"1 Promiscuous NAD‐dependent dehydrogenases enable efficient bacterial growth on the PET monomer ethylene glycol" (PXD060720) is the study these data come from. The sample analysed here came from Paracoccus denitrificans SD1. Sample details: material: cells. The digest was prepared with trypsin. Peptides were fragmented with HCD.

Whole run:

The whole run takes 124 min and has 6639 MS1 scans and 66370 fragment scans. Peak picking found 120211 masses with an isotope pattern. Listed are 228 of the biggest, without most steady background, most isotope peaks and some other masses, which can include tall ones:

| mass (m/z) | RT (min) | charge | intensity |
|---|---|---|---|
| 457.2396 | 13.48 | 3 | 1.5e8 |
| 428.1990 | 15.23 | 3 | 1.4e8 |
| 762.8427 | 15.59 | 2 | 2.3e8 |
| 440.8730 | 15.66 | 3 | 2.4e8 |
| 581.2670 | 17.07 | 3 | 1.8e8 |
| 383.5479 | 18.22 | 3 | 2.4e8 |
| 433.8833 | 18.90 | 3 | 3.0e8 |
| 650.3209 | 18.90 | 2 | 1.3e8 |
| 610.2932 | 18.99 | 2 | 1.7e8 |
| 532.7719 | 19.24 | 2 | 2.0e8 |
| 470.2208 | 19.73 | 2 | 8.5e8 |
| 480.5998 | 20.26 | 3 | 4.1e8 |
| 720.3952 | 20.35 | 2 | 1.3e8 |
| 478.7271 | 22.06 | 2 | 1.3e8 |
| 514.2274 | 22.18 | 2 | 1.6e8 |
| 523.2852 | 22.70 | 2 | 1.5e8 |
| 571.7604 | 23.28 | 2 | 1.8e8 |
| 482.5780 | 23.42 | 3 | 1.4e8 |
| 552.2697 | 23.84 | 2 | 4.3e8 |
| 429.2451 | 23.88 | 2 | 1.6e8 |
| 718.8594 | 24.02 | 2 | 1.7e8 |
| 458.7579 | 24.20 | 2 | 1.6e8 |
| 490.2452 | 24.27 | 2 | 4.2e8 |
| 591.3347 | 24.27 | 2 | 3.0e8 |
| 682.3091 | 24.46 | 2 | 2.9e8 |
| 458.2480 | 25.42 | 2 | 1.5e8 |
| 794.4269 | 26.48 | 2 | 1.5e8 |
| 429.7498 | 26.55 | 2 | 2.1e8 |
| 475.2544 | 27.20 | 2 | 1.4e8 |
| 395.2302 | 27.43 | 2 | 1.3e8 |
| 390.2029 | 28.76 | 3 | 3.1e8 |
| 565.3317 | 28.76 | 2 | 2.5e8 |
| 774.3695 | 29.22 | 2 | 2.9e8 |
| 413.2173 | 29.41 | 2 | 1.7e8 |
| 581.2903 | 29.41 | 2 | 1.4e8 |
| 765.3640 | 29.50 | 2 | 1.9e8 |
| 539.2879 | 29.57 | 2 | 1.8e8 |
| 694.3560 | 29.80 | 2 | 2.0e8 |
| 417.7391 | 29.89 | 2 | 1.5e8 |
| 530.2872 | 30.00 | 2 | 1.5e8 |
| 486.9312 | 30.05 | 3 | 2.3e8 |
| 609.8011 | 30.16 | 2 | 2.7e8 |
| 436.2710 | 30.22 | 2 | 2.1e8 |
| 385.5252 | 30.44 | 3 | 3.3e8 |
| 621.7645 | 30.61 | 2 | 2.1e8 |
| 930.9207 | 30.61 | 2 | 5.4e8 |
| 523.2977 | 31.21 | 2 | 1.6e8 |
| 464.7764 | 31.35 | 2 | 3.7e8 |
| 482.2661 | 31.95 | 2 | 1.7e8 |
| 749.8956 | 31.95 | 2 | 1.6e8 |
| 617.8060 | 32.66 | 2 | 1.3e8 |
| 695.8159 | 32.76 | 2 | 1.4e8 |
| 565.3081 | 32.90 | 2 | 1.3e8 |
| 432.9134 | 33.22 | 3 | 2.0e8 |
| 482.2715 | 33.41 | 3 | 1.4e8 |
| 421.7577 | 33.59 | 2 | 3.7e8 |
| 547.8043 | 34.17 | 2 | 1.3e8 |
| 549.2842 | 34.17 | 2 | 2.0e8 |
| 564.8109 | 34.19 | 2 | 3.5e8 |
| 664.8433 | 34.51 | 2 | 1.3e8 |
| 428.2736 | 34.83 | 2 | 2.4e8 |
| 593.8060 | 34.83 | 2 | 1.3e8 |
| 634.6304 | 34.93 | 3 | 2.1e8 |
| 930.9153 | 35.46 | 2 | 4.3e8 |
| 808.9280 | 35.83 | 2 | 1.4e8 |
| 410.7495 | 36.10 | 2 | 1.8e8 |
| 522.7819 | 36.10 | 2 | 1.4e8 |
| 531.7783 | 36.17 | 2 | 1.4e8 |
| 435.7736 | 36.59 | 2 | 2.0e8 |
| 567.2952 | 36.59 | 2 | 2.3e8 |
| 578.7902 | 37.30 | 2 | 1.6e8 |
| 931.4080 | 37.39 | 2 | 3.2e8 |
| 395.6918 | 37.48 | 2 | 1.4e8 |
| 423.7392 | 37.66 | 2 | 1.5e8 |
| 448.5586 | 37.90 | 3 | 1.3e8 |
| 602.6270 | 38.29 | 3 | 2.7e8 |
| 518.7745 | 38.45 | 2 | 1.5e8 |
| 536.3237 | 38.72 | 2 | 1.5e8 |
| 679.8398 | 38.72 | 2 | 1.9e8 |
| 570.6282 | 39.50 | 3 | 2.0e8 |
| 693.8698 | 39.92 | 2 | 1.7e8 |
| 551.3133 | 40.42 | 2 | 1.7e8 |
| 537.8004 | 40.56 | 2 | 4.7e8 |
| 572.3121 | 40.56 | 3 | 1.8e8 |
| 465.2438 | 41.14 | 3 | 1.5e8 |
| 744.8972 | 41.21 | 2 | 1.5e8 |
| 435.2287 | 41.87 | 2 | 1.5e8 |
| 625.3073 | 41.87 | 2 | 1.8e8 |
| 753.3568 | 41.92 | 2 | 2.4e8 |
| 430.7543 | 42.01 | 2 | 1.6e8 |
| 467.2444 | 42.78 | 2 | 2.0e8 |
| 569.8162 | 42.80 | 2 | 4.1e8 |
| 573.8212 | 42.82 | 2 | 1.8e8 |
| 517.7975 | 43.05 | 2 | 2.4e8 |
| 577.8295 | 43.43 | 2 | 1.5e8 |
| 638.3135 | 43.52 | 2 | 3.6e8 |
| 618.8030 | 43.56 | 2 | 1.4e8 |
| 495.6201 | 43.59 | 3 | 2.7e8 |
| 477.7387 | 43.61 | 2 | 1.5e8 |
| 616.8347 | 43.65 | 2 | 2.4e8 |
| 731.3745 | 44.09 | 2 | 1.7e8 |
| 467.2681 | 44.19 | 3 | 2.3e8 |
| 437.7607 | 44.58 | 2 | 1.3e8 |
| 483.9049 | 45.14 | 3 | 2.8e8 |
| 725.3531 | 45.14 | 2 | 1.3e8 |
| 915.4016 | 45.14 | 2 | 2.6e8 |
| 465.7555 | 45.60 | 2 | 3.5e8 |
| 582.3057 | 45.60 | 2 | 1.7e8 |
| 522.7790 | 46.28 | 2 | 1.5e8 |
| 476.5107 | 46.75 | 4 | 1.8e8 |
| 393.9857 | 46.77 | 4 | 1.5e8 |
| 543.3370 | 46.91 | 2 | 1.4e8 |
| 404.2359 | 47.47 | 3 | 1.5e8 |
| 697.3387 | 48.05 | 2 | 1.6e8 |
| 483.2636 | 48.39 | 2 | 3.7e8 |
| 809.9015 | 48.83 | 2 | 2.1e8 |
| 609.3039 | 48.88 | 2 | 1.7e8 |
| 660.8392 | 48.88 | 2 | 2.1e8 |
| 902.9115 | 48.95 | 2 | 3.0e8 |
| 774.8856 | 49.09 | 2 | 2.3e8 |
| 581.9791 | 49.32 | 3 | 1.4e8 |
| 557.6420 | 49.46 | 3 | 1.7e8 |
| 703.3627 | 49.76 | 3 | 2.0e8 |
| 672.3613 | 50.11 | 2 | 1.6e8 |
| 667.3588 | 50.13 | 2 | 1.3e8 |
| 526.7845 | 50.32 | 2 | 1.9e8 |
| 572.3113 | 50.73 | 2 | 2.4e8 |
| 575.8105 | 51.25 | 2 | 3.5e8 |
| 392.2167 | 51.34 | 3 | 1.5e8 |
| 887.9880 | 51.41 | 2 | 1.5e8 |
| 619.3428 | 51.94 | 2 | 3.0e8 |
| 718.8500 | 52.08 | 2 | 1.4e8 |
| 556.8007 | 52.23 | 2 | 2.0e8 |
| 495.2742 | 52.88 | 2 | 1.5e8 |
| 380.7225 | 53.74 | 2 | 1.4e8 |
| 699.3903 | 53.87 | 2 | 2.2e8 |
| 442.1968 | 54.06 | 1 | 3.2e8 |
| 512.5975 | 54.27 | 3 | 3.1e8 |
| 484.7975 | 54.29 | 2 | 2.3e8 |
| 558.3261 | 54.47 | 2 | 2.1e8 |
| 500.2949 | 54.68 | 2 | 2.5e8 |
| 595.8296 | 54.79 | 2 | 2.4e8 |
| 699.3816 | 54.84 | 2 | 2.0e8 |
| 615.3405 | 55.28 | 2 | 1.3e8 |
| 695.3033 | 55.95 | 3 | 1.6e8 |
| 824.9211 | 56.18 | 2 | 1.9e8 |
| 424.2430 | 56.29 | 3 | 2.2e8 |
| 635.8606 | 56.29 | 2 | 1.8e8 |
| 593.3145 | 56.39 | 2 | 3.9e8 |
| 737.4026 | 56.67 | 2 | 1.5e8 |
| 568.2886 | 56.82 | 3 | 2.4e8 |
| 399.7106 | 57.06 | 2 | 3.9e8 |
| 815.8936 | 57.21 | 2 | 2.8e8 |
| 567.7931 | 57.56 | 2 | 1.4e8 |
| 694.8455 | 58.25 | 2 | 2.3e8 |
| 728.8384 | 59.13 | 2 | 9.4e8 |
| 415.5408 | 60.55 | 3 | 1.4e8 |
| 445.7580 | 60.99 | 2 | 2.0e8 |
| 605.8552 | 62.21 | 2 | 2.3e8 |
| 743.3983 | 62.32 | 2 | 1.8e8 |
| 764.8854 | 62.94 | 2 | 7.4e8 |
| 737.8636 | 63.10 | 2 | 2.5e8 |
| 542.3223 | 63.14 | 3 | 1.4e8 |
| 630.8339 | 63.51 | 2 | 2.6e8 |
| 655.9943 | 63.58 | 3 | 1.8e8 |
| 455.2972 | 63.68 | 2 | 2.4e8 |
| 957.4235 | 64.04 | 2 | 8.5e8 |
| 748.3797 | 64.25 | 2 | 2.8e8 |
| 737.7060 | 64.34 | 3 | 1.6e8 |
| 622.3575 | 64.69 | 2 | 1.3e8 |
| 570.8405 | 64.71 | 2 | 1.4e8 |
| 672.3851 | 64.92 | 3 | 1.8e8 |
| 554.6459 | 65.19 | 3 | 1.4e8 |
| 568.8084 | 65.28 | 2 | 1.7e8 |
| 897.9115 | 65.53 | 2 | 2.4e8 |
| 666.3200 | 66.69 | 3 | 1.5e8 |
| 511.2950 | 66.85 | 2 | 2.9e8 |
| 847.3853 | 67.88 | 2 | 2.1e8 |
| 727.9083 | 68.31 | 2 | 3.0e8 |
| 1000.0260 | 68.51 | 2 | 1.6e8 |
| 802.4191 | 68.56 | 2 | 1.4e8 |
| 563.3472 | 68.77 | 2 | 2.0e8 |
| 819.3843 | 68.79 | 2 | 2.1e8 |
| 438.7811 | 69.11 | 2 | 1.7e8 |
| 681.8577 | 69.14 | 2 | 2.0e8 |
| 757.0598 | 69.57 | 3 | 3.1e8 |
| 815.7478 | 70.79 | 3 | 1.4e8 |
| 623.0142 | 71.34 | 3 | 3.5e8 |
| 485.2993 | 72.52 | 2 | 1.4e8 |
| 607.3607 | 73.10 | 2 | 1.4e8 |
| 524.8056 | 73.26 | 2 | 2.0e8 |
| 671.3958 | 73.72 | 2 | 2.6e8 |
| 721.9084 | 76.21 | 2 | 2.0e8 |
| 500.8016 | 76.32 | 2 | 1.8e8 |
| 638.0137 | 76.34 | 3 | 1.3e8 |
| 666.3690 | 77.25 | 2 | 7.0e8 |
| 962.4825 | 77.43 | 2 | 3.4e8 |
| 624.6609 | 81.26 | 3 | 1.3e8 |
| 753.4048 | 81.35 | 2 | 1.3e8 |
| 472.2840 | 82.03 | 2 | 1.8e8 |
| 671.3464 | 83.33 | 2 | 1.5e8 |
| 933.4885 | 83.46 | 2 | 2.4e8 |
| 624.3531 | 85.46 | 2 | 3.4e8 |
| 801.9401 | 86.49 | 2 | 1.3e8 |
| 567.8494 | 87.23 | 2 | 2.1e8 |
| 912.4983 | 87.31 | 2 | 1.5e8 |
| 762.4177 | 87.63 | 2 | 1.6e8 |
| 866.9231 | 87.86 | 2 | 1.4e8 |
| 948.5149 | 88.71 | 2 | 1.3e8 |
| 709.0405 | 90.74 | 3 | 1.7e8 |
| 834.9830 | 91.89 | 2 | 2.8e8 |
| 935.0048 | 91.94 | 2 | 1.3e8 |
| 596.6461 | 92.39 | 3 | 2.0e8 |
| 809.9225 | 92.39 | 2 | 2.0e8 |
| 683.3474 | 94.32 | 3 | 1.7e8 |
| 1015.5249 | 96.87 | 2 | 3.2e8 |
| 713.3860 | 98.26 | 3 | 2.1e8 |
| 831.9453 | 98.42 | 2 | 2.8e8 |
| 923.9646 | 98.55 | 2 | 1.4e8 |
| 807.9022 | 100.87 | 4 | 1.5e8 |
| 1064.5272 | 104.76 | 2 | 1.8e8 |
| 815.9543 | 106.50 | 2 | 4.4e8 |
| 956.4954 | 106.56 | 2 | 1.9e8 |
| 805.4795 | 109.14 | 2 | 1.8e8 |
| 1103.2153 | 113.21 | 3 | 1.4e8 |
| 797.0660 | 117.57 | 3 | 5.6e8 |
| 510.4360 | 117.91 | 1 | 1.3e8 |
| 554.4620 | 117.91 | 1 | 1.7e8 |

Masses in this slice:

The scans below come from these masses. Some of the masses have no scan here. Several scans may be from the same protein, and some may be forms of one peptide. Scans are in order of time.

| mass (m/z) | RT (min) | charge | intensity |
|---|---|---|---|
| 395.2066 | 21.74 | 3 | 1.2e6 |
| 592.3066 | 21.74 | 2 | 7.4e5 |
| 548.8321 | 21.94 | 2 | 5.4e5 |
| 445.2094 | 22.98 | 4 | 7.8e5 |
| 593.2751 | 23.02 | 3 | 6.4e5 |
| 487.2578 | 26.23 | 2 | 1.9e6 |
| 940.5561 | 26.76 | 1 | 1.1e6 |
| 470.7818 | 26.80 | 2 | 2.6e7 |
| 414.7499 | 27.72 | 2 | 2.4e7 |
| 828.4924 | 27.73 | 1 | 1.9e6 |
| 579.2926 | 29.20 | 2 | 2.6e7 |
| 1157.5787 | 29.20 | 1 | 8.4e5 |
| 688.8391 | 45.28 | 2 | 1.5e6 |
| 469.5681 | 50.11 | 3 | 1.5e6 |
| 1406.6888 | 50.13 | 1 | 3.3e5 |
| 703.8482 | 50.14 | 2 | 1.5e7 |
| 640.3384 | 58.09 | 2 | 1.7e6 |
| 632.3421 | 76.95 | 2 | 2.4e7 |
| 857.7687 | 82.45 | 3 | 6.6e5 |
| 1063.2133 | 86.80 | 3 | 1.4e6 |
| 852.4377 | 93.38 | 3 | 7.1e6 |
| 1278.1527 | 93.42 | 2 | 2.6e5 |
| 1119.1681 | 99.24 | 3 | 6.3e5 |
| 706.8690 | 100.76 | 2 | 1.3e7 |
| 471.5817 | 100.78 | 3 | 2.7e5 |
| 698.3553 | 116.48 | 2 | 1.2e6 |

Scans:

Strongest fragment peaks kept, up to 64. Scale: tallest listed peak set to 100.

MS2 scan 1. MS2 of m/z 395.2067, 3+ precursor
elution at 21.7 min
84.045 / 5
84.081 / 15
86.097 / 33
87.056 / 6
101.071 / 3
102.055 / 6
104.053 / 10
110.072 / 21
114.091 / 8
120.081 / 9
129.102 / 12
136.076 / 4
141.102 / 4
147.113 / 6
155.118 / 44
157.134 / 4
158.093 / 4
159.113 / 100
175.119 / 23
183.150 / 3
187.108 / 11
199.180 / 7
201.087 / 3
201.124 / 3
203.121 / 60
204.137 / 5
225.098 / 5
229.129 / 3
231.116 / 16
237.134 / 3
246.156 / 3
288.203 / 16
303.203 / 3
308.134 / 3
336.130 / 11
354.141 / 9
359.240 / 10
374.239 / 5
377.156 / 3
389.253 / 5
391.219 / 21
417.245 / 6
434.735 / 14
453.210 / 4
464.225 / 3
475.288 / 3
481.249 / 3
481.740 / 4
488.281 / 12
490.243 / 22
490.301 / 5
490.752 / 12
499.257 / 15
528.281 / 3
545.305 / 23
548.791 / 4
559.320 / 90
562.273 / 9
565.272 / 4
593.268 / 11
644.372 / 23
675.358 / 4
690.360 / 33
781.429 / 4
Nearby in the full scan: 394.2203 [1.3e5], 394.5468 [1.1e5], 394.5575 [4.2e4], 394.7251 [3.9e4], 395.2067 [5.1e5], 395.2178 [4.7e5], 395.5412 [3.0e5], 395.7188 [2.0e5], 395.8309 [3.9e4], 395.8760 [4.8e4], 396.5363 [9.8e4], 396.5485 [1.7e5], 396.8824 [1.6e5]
First choice: SVESHVQELR 0.99
Assignments:
84.045 imm E-18
86.097 imm L/I
101.071 imm Q
102.055 imm E
110.072 imm H
158.093 y1-17
159.113 a2
175.119 y1
187.108 b2
225.098 SH internal
237.134 HV internal
288.203 y2
336.130 ESH-18 internal
354.141 ESH internal
391.219 y6^2
417.245 y3
434.735 y7^2
453.210 VESH internal
499.257 y8^2
528.281 y4-17
545.305 y4
548.791 y9^2
644.372 y5
781.429 y6

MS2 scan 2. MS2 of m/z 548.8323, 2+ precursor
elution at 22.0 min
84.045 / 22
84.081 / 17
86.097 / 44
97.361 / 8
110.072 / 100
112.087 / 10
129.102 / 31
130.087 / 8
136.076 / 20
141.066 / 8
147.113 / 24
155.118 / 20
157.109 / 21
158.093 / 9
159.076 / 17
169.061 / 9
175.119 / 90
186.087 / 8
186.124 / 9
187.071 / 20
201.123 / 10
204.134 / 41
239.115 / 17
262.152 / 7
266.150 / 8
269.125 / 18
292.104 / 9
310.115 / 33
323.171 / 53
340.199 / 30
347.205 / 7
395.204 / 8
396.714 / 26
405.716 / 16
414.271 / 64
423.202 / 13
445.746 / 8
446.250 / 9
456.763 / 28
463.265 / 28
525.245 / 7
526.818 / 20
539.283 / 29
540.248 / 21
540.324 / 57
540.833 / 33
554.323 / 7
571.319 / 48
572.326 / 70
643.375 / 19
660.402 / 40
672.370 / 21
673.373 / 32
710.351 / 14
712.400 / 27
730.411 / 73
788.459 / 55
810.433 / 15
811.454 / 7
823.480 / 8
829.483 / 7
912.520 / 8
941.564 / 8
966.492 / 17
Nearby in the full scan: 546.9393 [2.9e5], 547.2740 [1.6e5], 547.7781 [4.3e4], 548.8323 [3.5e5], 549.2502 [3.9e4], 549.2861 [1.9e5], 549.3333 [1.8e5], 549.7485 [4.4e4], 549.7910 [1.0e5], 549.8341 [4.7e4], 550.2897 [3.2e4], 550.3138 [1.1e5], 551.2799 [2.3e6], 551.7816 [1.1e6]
First choice: RQVLPAGTVR 0.60
Assignments:
84.045 imm Q-17
86.097 imm L/I
112.087 imm R-17
157.109 y1-18
158.093 y1-17
175.119 y1
540.324 parent-17^2
823.480 b8
Apparently also in the isolation window: DGHQSLLATR (2+), giving b3 310.115, y3 347.205, y6 660.402, y7 788.459

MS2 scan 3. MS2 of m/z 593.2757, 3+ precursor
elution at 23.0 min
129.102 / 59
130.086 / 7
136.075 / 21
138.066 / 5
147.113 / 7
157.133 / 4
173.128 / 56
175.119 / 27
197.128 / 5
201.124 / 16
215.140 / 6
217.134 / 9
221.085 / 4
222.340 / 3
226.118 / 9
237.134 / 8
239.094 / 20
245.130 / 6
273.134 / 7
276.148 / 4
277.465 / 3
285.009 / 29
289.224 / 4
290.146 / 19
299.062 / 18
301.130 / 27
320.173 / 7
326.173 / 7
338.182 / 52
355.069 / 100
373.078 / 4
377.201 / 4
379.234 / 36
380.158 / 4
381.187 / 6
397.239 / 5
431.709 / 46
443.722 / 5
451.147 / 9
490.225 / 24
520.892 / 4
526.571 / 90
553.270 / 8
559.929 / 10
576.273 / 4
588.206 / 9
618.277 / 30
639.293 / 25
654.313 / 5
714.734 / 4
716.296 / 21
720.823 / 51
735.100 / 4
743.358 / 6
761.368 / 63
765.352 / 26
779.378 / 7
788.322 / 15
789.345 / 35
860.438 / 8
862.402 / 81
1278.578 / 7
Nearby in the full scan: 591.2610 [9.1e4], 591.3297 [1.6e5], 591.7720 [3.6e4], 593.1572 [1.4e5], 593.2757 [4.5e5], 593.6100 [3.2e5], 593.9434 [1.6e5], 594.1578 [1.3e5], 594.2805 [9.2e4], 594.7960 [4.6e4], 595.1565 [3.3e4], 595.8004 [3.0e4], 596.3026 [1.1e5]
First choice: TVHYGDDKPFQAEDR 0.99
Assignments:
136.075 imm Y
173.128 a2
175.119 y1
201.124 b2
217.134 PF-28 internal
237.134 VH internal
245.130 PF internal
290.146 y2
301.130 y5-17^2
320.173 b3-18
338.182 b3
431.709 y7^2
451.147 YGDD internal
490.225 y4
526.571 y13^3
553.270 y9^2
618.277 y5
639.293 y11^2
720.823 y12^2
765.352 y6
788.322 b7
789.345 y13^2
862.402 y7

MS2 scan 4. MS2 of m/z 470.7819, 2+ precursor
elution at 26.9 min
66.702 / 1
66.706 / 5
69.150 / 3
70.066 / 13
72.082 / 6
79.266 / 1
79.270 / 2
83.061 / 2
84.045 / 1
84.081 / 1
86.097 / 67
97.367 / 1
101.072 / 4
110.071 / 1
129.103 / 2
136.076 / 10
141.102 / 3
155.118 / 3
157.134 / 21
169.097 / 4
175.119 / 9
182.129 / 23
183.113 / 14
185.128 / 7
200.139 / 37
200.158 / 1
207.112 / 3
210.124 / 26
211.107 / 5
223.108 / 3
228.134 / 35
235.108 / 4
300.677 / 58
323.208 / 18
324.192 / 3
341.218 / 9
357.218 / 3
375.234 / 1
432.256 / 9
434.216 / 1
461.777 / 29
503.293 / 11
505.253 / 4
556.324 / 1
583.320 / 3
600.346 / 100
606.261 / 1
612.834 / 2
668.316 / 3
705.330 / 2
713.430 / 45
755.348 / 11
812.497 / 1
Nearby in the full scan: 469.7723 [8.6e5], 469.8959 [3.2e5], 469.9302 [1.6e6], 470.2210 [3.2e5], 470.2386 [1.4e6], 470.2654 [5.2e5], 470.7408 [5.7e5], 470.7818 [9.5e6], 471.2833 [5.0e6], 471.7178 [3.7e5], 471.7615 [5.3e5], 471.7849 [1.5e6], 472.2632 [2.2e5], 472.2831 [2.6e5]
First choice: QVLPAGTVR 0.99
Assignments:
70.066 imm P
72.082 imm V
84.045 imm Q-17
86.097 imm L/I
101.072 a1
141.102 PA-28 internal
169.097 PA internal
175.119 y1
200.139 a2
210.124 b2-18
211.107 b2-17
228.134 b2
300.677 y6^2
323.208 b3-18
324.192 b3-17
341.218 b3
357.218 y7^2
375.234 y3
432.256 y4
461.777 parent-18^2
503.293 y5
583.320 y6-17
600.346 y6
713.430 y7
812.497 y8
Apparently also in the isolation window: ALSYAMQR (2+), giving b2 185.128, y3 434.216, y4 505.253, y5 668.316, y6 755.348

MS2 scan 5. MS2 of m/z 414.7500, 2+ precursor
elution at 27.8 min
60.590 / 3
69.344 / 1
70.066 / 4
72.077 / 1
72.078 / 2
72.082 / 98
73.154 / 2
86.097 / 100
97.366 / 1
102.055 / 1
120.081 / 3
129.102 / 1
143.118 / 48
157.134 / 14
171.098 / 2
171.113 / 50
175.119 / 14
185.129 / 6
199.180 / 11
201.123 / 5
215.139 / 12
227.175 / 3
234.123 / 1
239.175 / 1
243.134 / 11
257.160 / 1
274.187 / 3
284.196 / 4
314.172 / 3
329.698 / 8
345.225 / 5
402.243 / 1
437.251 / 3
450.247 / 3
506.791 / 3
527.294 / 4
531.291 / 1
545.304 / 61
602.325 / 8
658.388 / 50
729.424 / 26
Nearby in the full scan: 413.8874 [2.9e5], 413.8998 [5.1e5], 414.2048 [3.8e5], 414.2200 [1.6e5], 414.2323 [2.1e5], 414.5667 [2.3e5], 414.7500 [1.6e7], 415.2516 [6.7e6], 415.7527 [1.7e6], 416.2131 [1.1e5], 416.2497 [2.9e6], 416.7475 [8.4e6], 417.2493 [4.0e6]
First choice: VAIEAAVR 0.99
Assignments:
72.082 imm V
86.097 imm L/I
102.055 imm E
143.118 a2
157.134 AI-28 internal
171.113 b2
175.119 y1
185.129 AI internal
215.139 IE-28 internal
243.134 IE internal
257.160 y2-17
274.187 y2
284.196 b3
314.172 AIE internal
329.698 y6^2
345.225 y3
527.294 y5-18
545.304 y5
658.388 y6
729.424 y7

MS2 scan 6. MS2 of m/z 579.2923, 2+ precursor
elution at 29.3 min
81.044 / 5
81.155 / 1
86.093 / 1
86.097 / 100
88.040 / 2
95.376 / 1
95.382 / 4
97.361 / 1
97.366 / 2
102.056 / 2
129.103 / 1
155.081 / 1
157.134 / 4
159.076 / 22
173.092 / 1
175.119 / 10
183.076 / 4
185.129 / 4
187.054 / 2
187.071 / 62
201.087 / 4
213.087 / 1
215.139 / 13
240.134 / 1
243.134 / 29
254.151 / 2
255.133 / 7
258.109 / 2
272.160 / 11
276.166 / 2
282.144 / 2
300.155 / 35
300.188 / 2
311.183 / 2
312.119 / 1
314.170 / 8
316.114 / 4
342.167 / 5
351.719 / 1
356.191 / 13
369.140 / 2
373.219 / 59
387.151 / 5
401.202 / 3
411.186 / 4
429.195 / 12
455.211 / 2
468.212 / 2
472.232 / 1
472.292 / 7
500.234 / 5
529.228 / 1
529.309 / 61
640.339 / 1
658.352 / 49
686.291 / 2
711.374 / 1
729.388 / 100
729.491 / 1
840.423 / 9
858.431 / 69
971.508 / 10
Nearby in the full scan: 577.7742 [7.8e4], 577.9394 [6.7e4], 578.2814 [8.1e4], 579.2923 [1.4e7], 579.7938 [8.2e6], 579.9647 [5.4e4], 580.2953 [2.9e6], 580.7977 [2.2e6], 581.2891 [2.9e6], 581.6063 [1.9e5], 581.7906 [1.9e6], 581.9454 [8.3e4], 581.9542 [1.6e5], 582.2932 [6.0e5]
First choice: DALEAEGVPTR 0.99
Assignments:
86.097 imm L/I
88.040 a1
102.056 imm E
157.134 AL-28 internal
159.076 a2
173.092 EA-28 internal
175.119 y1
183.076 EA-18 internal
185.129 AL internal
187.071 b2
201.087 EA internal
215.139 LE-28 internal
243.134 LE internal
254.151 GVP internal
258.109 AEG internal
272.160 a3
276.166 y2
282.144 b3-18
300.155 b3
314.170 ALE internal
356.191 y3-17
373.219 y3
387.151 EAEG internal
401.202 a4
411.186 b4-18
429.195 b4
472.292 y4
500.234 b5
529.309 y5
640.339 y6-18
658.352 y6
711.374 y7-18
729.388 y7
840.423 y8-18
858.431 y8
971.508 y9

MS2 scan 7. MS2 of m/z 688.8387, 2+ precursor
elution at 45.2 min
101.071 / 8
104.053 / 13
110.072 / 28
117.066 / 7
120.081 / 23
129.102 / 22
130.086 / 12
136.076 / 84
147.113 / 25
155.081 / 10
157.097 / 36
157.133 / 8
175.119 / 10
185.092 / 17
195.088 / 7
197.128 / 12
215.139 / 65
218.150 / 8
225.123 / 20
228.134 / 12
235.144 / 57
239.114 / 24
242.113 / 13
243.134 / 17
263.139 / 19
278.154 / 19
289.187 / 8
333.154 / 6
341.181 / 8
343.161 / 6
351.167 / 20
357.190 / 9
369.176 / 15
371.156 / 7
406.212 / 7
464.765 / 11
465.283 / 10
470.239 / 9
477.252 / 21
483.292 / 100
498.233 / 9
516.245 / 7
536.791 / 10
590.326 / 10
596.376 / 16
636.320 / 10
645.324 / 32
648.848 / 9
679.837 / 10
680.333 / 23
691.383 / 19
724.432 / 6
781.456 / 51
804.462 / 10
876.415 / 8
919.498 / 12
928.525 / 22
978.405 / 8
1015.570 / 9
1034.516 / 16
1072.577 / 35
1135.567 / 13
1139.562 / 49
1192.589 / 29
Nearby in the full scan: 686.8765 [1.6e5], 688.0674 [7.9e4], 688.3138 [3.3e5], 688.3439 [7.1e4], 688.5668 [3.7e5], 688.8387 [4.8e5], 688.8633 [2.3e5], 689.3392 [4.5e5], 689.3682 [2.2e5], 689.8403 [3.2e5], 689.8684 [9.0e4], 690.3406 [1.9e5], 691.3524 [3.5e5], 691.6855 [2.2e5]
First choice: SPGTDDLTIAQMK 0.99
Assignments:
101.071 imm Q
104.053 imm M
129.102 y1-18
130.086 y1-17
147.113 y1
157.097 a2
185.092 b2
242.113 b3
278.154 y2
343.161 b4
371.156 PGTD internal
406.212 y3
477.252 y4
636.320 y12-18^2
645.324 y12^2
679.837 parent-18^2
680.333 parent-17^2
691.383 y6
804.462 y7
919.498 y8
1034.516 y9
1135.567 y10
1192.589 y11

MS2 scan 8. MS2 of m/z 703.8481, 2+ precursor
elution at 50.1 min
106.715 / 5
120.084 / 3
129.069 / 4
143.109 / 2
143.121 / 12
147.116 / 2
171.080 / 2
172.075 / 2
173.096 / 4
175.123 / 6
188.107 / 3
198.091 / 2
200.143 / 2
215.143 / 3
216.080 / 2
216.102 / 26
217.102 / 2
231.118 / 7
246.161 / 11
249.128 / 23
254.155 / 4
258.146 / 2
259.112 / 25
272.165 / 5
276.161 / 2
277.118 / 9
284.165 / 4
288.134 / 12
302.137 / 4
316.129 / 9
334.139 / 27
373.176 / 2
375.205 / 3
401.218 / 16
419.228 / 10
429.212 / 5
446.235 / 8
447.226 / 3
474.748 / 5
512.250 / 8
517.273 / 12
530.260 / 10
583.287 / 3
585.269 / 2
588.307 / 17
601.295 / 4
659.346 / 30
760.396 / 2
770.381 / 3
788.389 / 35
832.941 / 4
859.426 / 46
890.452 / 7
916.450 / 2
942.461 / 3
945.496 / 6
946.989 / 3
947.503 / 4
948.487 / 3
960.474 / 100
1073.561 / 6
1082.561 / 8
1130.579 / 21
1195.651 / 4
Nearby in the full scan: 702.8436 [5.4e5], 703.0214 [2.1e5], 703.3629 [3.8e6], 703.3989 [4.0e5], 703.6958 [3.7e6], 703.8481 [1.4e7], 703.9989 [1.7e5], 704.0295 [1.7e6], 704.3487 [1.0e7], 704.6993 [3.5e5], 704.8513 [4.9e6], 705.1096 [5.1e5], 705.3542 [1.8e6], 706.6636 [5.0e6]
First choice: EFGITAEAAAAEAR 0.99
Assignments:
277.118 b2
302.137 TAE internal
316.129 b3-18
334.139 b3
419.228 a4
429.212 b4-18
446.235 y4
447.226 b4
517.273 y5
530.260 b5-18
588.307 y6
601.295 b6-18
659.346 y7
770.381 y8-18
788.389 y8
859.426 y9
942.461 y10-18
960.474 y10
1073.561 y11
1130.579 y12

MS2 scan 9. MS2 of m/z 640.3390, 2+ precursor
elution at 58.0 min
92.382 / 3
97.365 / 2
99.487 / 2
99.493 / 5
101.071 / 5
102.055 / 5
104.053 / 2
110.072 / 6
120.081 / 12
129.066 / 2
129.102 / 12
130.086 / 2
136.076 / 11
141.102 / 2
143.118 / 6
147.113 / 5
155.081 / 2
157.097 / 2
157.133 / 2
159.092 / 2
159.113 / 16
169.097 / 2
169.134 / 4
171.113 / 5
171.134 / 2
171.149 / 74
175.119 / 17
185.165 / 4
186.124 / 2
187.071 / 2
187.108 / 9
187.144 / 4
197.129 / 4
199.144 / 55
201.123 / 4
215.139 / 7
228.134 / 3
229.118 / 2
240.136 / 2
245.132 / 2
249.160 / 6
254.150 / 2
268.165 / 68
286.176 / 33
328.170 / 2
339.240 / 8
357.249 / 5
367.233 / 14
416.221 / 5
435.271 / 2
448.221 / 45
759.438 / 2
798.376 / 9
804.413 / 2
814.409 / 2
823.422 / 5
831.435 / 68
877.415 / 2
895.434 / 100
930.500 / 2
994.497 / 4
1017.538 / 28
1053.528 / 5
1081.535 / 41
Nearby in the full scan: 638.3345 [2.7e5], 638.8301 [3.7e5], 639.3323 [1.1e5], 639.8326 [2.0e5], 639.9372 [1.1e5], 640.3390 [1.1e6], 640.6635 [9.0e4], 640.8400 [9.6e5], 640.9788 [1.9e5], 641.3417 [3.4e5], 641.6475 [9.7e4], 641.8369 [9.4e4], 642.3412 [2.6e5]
First choice: VVSVPSM[Oxidation]ELFR 0.99
Assignments:
102.055 imm E
104.053 imm M
120.081 imm F
159.113 VS-28 internal
169.097 VS-18 internal
169.134 VP-28 internal
171.149 a2
175.119 y1
187.108 VS internal
197.129 VP internal
199.144 b2
268.165 b3-18
286.176 b3
367.233 b4-18
416.221 y7-64^2
435.271 y3
448.221 y7^2
798.376 y6
831.435 y7-64
877.415 y7-18
895.434 y7
930.500 y8-64
994.497 y8
1017.538 y9-64
1081.535 y9

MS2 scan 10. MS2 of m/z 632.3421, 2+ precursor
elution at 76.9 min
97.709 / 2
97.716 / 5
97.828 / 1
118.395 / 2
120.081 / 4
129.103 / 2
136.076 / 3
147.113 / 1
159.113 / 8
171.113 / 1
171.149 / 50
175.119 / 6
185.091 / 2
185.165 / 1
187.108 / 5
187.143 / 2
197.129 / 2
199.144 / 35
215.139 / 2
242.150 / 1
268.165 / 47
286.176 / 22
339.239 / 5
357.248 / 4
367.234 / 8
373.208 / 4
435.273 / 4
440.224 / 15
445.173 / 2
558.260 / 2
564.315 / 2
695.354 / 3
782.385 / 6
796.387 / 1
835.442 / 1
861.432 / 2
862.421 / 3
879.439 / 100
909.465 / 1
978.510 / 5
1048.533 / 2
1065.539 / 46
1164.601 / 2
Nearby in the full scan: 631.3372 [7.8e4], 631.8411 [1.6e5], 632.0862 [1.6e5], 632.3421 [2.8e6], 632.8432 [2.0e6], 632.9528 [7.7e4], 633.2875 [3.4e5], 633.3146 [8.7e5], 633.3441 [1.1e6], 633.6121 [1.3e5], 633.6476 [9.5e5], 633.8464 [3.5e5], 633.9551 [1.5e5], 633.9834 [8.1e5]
Relative to scan 9, the neutral mass is about 15.99 Da lighter. Shared peaks include scan 9's b2, b3, y1 and y3. Shifted by that mass, divided by the ion's charge: scan 9's y6 to 782.385, y7 to 879.439, y7^2 to 440.224, y8 to 978.510, y9 to 1065.539.
First choice: VVSVPSMELFR 0.99
Assignments:
120.081 imm F
159.113 VS-28 internal
171.149 a2
175.119 y1
185.091 PS internal
187.108 VS internal
197.129 VP internal
199.144 b2
268.165 b3-18
286.176 b3
367.234 b4-18
435.273 y3
440.224 y7^2
445.173 PSME internal
558.260 PSMEL internal
564.315 y4
695.354 y5
782.385 y6
861.432 y7-18
879.439 y7
978.510 y8
1065.539 y9
1164.601 y10

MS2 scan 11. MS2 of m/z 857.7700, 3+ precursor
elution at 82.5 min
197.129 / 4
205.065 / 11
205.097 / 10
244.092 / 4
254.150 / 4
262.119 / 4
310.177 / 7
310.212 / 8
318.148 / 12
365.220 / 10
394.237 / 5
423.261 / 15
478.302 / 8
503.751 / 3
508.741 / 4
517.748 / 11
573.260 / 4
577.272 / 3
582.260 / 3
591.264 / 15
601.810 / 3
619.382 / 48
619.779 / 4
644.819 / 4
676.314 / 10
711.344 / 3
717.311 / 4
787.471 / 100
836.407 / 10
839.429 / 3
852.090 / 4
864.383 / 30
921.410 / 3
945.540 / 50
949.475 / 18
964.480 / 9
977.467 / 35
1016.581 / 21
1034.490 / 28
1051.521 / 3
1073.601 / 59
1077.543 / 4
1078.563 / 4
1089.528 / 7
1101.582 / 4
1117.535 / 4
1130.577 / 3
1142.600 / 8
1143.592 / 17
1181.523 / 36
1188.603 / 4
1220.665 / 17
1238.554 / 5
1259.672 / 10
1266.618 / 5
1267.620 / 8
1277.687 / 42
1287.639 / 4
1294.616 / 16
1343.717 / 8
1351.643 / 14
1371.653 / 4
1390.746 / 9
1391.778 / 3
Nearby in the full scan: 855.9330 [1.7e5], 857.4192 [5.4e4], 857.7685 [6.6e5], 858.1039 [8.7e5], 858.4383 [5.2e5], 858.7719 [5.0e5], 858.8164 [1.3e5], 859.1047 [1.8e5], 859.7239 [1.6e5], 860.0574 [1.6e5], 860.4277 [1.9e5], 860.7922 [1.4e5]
First choice: GREETSGFIGM[Oxidation]IGFGASAPAPVLYK 0.99
Assignments:
197.129 PV internal
205.065 GM[Oxidation] internal
205.097 GF internal
262.119 GFG internal
310.177 y2
310.212 PVL internal
318.148 IGM[Oxidation] internal
365.220 PAPV internal
394.237 y7^2
423.261 y3
478.302 PAPVL internal
508.741 b10-18^2
517.748 b10^2
573.260 b5
582.260 b11-18^2
591.264 b11^2
619.382 y5
676.314 b13^2
717.311 b7
787.471 y7
852.090 parent-17^3
864.383 b8
945.540 y9
949.475 a9
977.467 b9
1016.581 y10
1034.490 b10
1073.601 y11
1181.523 b11
1220.665 y12
1259.672 y13-18
1266.618 a12
1277.687 y13
1287.639 b13-64
1294.616 b12
1351.643 b13

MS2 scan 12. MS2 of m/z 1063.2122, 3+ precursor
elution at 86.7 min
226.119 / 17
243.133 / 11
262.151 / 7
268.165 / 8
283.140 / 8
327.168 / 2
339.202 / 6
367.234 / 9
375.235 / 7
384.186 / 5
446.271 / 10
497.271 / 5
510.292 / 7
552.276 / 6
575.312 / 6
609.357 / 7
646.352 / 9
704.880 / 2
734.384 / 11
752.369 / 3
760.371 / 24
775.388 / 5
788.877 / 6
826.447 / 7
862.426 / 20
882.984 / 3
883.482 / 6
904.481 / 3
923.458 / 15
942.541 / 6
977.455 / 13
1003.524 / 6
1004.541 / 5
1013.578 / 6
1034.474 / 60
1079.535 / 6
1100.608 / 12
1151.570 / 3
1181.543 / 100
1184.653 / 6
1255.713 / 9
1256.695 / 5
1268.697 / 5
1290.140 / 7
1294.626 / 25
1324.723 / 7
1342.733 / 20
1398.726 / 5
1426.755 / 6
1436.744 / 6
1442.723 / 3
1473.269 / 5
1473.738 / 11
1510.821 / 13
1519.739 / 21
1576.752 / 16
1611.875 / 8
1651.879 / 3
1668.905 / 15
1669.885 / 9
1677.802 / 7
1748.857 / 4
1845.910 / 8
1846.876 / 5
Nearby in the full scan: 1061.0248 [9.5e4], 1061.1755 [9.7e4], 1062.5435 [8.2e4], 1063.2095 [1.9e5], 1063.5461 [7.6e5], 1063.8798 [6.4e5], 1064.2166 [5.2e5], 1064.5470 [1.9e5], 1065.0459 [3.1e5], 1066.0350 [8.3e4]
First choice: IEPVAVPHVEIASPATGPQIFGDSEAEALSR 0.99
Assignments:
226.119 PQ internal
243.133 b2
262.151 y2
268.165 PVA internal
283.140 GPQ internal
327.168 ASPA internal
339.202 PQI internal
367.234 PVAV internal
375.235 y3
384.186 TGPQ internal
446.271 y4
510.292 b5
552.276 PATGPQ internal
575.312 y5
609.357 b6
646.352 y6
760.371 y14^2
775.388 y7
788.877 y15^2
862.426 y8
883.482 b18^2
923.458 y18^2
942.541 b9
977.455 y9
1034.474 y10
1181.543 y11
1184.653 b11
1255.713 b12
1290.140 y25^2
1294.626 y12
1324.723 b13-18
1342.733 b13
1473.269 y29^2
1510.821 b15
1519.739 y14
1576.752 y15
1611.875 b16
1668.905 b17
1677.802 y16
1748.857 y17
1845.910 y18

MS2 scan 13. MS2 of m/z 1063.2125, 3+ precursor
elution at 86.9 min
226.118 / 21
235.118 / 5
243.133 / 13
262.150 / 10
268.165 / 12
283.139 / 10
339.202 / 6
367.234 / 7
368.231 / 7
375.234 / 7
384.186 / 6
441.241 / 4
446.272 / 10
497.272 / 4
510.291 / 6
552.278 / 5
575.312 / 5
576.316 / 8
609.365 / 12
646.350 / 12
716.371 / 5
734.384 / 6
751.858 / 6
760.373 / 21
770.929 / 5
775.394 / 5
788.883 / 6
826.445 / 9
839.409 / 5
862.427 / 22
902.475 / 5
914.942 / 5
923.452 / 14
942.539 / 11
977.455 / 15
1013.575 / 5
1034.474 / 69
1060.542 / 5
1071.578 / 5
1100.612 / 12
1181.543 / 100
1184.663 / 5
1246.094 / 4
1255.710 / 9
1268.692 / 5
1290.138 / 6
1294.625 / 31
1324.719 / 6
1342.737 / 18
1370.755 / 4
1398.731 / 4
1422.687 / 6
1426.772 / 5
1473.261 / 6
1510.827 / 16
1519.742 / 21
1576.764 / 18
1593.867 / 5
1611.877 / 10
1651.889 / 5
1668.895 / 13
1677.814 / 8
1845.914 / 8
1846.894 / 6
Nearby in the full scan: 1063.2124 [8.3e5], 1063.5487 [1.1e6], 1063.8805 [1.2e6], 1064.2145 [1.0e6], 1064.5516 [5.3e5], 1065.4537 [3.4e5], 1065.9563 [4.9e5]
The same precursor as scan 12 and at about the same time. Recurring here: scan 12's y14^2, y15, y15^2, y16, y18, y18^2, y25^2 and y29^2.
First choice: IEPVAVPHVEIASPATGPQIFGDSEAEALSR 0.99
Assignments:
226.118 PQ internal
235.118 PH internal
243.133 b2
262.150 y2
268.165 PVA internal
283.139 GPQ internal
339.202 PQI internal
367.234 PVAV internal
375.234 y3
384.186 TGPQ internal
446.272 y4
510.291 b5
552.278 PATGPQ internal
575.312 y5
576.316 PHVEI internal
609.365 b6
646.350 y6
751.858 y14-17^2
760.373 y14^2
775.394 y7
788.883 y15^2
839.409 y16^2
862.427 y8
914.942 y18-17^2
923.452 y18^2
942.539 b9
977.455 y9
1034.474 y10
1071.578 b10
1181.543 y11
1184.663 b11
1255.710 b12
1290.138 y25^2
1294.625 y12
1324.719 b13-18
1342.737 b13
1422.687 y13
1473.261 y29^2
1510.827 b15
1519.742 y14
1576.764 y15
1593.867 b16-18
1611.877 b16
1668.895 b17
1677.814 y16
1845.914 y18

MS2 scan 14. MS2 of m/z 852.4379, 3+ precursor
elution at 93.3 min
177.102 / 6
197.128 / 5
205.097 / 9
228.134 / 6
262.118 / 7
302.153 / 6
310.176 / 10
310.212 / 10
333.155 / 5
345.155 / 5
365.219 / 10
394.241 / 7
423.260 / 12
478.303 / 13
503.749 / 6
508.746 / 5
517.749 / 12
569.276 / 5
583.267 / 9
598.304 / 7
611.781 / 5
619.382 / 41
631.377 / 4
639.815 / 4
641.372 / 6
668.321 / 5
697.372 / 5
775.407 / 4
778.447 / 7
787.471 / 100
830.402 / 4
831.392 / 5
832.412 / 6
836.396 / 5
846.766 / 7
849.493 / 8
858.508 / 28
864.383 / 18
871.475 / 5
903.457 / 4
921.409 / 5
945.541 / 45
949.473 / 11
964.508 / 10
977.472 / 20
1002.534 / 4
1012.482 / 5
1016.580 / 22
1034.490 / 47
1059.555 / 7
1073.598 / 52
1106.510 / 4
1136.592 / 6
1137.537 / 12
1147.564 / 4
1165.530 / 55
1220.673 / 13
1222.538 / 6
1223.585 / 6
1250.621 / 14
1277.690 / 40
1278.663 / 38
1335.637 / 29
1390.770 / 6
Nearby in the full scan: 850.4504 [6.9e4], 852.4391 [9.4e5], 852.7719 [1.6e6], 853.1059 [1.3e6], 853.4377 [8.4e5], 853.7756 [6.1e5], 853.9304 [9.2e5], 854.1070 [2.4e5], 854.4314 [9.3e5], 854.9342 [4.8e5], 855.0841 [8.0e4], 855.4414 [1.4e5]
Relative to scan 11, this peptide measures about 16.00 Da lighter. The peaks in common include that scan's y5, y7, y7^2, y9, y10, y11, y12 and y13. Shifted by that mass, divided by the ion's charge: that scan's b11 to 1165.530, b11^2 to 583.267, b13 to 1335.637, b13^2 to 668.321.
First choice: GREETSGFIGMIGFGASAPAPVLYK 0.99
Assignments:
177.102 GF-28 internal
197.128 PV internal
205.097 GF internal
262.118 GFG internal
302.153 IGM internal
310.176 y2
310.212 PVL internal
333.155 GFGA internal
365.219 PAPV internal
394.241 y7^2
423.260 y3
478.303 PAPVL internal
508.746 b10-18^2
517.749 b10^2
583.267 b11^2
619.382 y5
639.815 b12^2
668.321 b13^2
787.471 y7
836.396 a8
846.766 parent-17^3
858.508 y8
864.383 b8
945.541 y9
949.473 a9
977.472 b9
1016.580 y10
1034.490 b10
1073.598 y11
1137.537 a11
1165.530 b11
1220.673 y12
1277.690 y13
1335.637 b13
1390.770 y14

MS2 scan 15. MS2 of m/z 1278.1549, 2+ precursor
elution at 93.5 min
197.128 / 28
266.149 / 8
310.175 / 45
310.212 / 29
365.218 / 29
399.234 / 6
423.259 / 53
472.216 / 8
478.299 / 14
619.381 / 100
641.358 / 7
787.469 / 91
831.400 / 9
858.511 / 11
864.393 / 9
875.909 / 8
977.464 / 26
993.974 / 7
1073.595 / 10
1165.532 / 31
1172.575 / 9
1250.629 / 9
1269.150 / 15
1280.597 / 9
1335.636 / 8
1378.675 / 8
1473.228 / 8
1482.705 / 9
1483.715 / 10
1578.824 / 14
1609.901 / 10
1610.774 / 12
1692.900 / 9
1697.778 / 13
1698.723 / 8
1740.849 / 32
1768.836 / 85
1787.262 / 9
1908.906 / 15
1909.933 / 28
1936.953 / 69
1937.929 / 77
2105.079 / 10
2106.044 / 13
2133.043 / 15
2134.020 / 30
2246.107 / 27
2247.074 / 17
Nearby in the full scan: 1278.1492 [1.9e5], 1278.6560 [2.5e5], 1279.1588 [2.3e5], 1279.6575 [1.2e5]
The same neutral mass as scan 14, at another charge and at about the same time. Recurring here: scan 14's b11, b13, y2, y3, y5, y7, y8 and y11.
First choice: GREETSGFIGMIGFGASAPAPVLYK 0.99
Assignments:
197.128 PV internal
266.149 PAP internal
310.175 y2
310.212 PVL internal
365.218 PAPV internal
423.259 y3
472.216 b4
478.299 PAPVL internal
619.381 y5
787.469 y7
858.511 y8
864.393 b8
875.909 b18-18^2
977.464 b9
1073.595 y11
1165.532 b11
1269.150 parent-18^2
1335.636 b13
1482.705 b14
1483.715 b14 13C
1578.824 y16
1610.774 b16
1697.778 b17
1768.836 b18
1936.953 b20
2133.043 b22
2246.107 b23

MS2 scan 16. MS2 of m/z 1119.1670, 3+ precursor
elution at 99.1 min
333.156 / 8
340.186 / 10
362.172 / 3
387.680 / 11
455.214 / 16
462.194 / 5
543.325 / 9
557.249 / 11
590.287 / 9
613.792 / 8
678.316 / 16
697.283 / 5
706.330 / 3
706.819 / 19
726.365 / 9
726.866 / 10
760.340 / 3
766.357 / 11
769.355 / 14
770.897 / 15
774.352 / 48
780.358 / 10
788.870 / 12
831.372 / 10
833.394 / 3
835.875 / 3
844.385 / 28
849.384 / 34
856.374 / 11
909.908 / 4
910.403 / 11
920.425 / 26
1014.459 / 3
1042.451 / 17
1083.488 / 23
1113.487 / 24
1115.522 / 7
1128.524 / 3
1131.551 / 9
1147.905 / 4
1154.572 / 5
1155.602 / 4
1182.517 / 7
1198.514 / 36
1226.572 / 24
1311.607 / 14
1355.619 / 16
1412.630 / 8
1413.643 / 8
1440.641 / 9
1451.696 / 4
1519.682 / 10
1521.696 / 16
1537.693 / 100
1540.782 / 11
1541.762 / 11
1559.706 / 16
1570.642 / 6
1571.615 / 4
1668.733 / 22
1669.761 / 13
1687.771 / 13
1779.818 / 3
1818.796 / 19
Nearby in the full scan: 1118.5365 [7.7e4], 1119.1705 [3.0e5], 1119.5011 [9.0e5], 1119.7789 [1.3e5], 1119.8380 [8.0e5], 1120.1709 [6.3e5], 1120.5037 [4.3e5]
First choice: not identified

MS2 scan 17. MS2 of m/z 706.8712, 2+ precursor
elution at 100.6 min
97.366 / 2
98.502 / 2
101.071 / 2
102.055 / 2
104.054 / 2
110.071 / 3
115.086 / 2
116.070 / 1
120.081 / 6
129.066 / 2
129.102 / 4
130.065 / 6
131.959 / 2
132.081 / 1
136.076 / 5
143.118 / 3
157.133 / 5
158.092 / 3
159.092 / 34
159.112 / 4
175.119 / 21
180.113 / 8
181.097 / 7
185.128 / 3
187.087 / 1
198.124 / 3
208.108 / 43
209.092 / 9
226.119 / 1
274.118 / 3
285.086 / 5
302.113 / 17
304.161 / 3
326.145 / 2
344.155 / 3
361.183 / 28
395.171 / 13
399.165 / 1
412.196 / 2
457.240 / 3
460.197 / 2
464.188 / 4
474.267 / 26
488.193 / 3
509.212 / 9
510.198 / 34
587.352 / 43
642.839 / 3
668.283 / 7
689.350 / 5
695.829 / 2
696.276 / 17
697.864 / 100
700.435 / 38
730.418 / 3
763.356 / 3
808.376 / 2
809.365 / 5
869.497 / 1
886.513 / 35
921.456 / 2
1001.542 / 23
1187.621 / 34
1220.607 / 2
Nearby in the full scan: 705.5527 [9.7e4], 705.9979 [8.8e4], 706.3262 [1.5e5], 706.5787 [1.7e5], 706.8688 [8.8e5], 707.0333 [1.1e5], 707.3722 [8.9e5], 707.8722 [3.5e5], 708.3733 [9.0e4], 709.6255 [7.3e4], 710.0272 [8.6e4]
First choice: QPWDWLLLGER 0.99
Assignments:
101.071 a1
102.055 imm E
158.092 y1-17
159.092 imm W
175.119 y1
198.124 a2
208.108 b2-18
209.092 b2-17
226.119 b2
274.118 WD-28 internal
302.113 WD internal
304.161 y2
344.155 y3-17
361.183 y3
395.171 b3-17
399.165 PWD internal
412.196 b3
457.240 y4-17
474.267 y4
488.193 WDW internal
509.212 b4-18
510.198 b4-17
587.352 y5
642.839 y10^2
696.276 b5-17
697.864 parent-18^2
700.435 y6
808.376 b6-18
809.365 b6-17
886.513 y7
921.456 b7-18
1001.542 y8
1187.621 y9
1220.607 b10-18

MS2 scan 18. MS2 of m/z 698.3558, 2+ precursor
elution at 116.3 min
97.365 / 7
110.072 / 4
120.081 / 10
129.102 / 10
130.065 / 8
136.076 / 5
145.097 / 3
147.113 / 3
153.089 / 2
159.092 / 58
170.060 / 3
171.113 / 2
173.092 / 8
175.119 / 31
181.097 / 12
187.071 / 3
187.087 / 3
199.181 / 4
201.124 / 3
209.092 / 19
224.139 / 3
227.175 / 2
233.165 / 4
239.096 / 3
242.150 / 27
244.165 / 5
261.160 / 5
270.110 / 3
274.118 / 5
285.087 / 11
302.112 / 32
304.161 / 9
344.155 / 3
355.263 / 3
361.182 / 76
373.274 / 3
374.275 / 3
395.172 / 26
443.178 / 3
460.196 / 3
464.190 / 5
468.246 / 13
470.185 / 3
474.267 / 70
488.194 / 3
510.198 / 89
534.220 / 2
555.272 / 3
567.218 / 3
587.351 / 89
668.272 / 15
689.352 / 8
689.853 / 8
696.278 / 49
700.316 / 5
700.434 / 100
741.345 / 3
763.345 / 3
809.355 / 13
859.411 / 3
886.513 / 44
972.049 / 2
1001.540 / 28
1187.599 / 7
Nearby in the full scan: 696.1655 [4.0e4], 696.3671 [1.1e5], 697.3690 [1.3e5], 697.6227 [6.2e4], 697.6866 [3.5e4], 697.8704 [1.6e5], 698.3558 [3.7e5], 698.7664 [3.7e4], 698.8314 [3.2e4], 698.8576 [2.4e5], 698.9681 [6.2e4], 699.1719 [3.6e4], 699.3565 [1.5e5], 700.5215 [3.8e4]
Against scan 17, the neutral mass is about 17.03 Da lighter. Shared peaks include scan 17's y1, y2, y3, y4, y5, y6, y7 and y8. Shifted by that mass: scan 17's b2 to 209.092, b3 to 395.172.
First choice: [Gln->pyro-Glu]-QPWDWLLLGER 0.99
Assignments:
159.092 imm W
171.113 LG internal
175.119 y1
181.097 a2
187.071 GE internal
199.181 LL-28 internal
209.092 b2
227.175 LL internal
274.118 WD-28 internal
302.112 WD internal
304.161 y2
344.155 y3-17
361.182 y3
395.172 b3
474.267 y4
488.194 WDW internal
510.198 b4
587.351 y5
689.352 parent-18^2
689.853 parent-18^2 13C
696.278 b5
700.434 y6
809.355 b6
886.513 y7
1001.540 y8

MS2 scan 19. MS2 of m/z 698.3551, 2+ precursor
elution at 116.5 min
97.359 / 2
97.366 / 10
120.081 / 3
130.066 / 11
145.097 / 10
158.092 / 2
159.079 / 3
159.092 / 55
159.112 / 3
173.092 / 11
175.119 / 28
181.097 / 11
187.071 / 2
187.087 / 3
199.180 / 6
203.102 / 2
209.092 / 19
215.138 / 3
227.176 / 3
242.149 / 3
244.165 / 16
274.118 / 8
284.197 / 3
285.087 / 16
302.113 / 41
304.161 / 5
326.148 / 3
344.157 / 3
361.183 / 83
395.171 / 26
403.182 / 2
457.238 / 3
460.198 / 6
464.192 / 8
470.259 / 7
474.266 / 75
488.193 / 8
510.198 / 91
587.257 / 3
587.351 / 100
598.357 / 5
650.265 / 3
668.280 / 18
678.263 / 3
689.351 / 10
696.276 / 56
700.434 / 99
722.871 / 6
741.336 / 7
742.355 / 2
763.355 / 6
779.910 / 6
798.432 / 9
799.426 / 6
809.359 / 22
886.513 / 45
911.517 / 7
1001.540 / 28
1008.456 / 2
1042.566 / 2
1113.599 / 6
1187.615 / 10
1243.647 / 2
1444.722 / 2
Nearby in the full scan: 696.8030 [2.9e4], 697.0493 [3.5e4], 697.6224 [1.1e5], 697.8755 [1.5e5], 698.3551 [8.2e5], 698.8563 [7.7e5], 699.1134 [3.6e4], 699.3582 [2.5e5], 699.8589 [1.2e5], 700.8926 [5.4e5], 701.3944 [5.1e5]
Same precursor as scan 18 and at about the same time. Recurring here: that scan's y1, y2, y3, y4, y5, y6, y7 and y8.
First choice: [Gln->pyro-Glu]-QPWDWLLLGER 0.99
Assignments:
158.092 y1-17
159.092 imm W
175.119 y1
181.097 a2
187.071 GE internal
199.180 LL-28 internal
209.092 b2
227.176 LL internal
274.118 WD-28 internal
284.197 LLG internal
302.113 WD internal
304.161 y2
344.157 y3-17
361.183 y3
395.171 b3
457.238 y4-17
474.266 y4
488.193 WDW internal
510.198 b4
587.351 y5
668.280 a5
678.263 b5-18
689.351 parent-18^2
696.276 b5
700.434 y6
809.359 b6
886.513 y7
1001.540 y8
1187.615 y9

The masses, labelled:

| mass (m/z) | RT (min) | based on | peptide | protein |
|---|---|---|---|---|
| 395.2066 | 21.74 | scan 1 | SVESHVQELR | DUF465 domain-containing protein (A1B3M6) |
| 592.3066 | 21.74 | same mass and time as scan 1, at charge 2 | SVESHVQELR | DUF465 domain-containing protein (A1B3M6) |
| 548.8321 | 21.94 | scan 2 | RQVLPAGTVR (uncertain) | Transketolase (A1B1I6), if the peptide is right |
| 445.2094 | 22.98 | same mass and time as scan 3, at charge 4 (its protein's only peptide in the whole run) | TVHYGDDKPFQAEDR | Transcriptional regulator, GntR family (A1AZX6) (rests on one peptide) |
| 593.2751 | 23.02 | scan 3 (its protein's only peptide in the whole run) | TVHYGDDKPFQAEDR | Transcriptional regulator, GntR family (A1AZX6) (rests on one peptide) |
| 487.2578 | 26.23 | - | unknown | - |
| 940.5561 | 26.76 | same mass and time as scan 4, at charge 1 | QVLPAGTVR | Transketolase (A1B1I6) |
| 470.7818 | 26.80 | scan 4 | QVLPAGTVR | Transketolase (A1B1I6) |
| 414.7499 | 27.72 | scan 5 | VAIEAAVR | Transketolase (A1B1I6) |
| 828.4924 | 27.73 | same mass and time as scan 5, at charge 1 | VAIEAAVR | Transketolase (A1B1I6) |
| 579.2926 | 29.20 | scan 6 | DALEAEGVPTR | Transketolase (A1B1I6) |
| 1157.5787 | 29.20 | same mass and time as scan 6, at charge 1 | DALEAEGVPTR | Transketolase (A1B1I6) |
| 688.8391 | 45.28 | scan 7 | SPGTDDLTIAQMK | DUF465 domain-containing protein (A1B3M6) |
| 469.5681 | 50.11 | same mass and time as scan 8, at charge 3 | EFGITAEAAAAEAR | Transketolase (A1B1I6) |
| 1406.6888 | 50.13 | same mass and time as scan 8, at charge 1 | EFGITAEAAAAEAR | Transketolase (A1B1I6) |
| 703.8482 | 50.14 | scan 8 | EFGITAEAAAAEAR | Transketolase (A1B1I6) |
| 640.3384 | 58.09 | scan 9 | VVSVPSM[Oxidation]ELFR | Transketolase (A1B1I6) |
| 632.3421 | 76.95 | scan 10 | VVSVPSMELFR | Transketolase (A1B1I6) |
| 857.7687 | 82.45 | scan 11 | GREETSGFIGM[Oxidation]IGFGASAPAPVLYK | Transketolase (A1B1I6) |
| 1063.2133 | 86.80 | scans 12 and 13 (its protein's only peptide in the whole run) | IEPVAVPHVEIASPATGPQIFGDSEAEALSR | Transporter, UIT1 family (A1B2S4) (rests on one peptide) |
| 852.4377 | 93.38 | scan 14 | GREETSGFIGMIGFGASAPAPVLYK | Transketolase (A1B1I6) |
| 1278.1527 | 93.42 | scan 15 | GREETSGFIGMIGFGASAPAPVLYK | Transketolase (A1B1I6) |
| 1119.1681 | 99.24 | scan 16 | unknown | - |
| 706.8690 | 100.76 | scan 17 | QPWDWLLLGER | Transketolase (A1B1I6) |
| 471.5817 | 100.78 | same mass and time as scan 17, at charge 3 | QPWDWLLLGER | Transketolase (A1B1I6) |
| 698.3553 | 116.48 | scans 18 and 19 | [Gln->pyro-Glu]-QPWDWLLLGER | Transketolase (A1B1I6) |

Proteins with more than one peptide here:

- Scans 1 and 7: 2 peptides of DUF465 domain-containing protein (Pden_2028, A1B3M6). These scans cover residues 20-29 and 45-57 of its 72 residues.
- Scans 4, 5, 6, 8, 9, 10, 11, 14, 15, 17, 18 and 19: 7 peptides of Transketolase (Pden_1275, A1B1I6). These scans cover residues 572-593 and 602-668 of its 672 residues. Scan 2 may belong here too.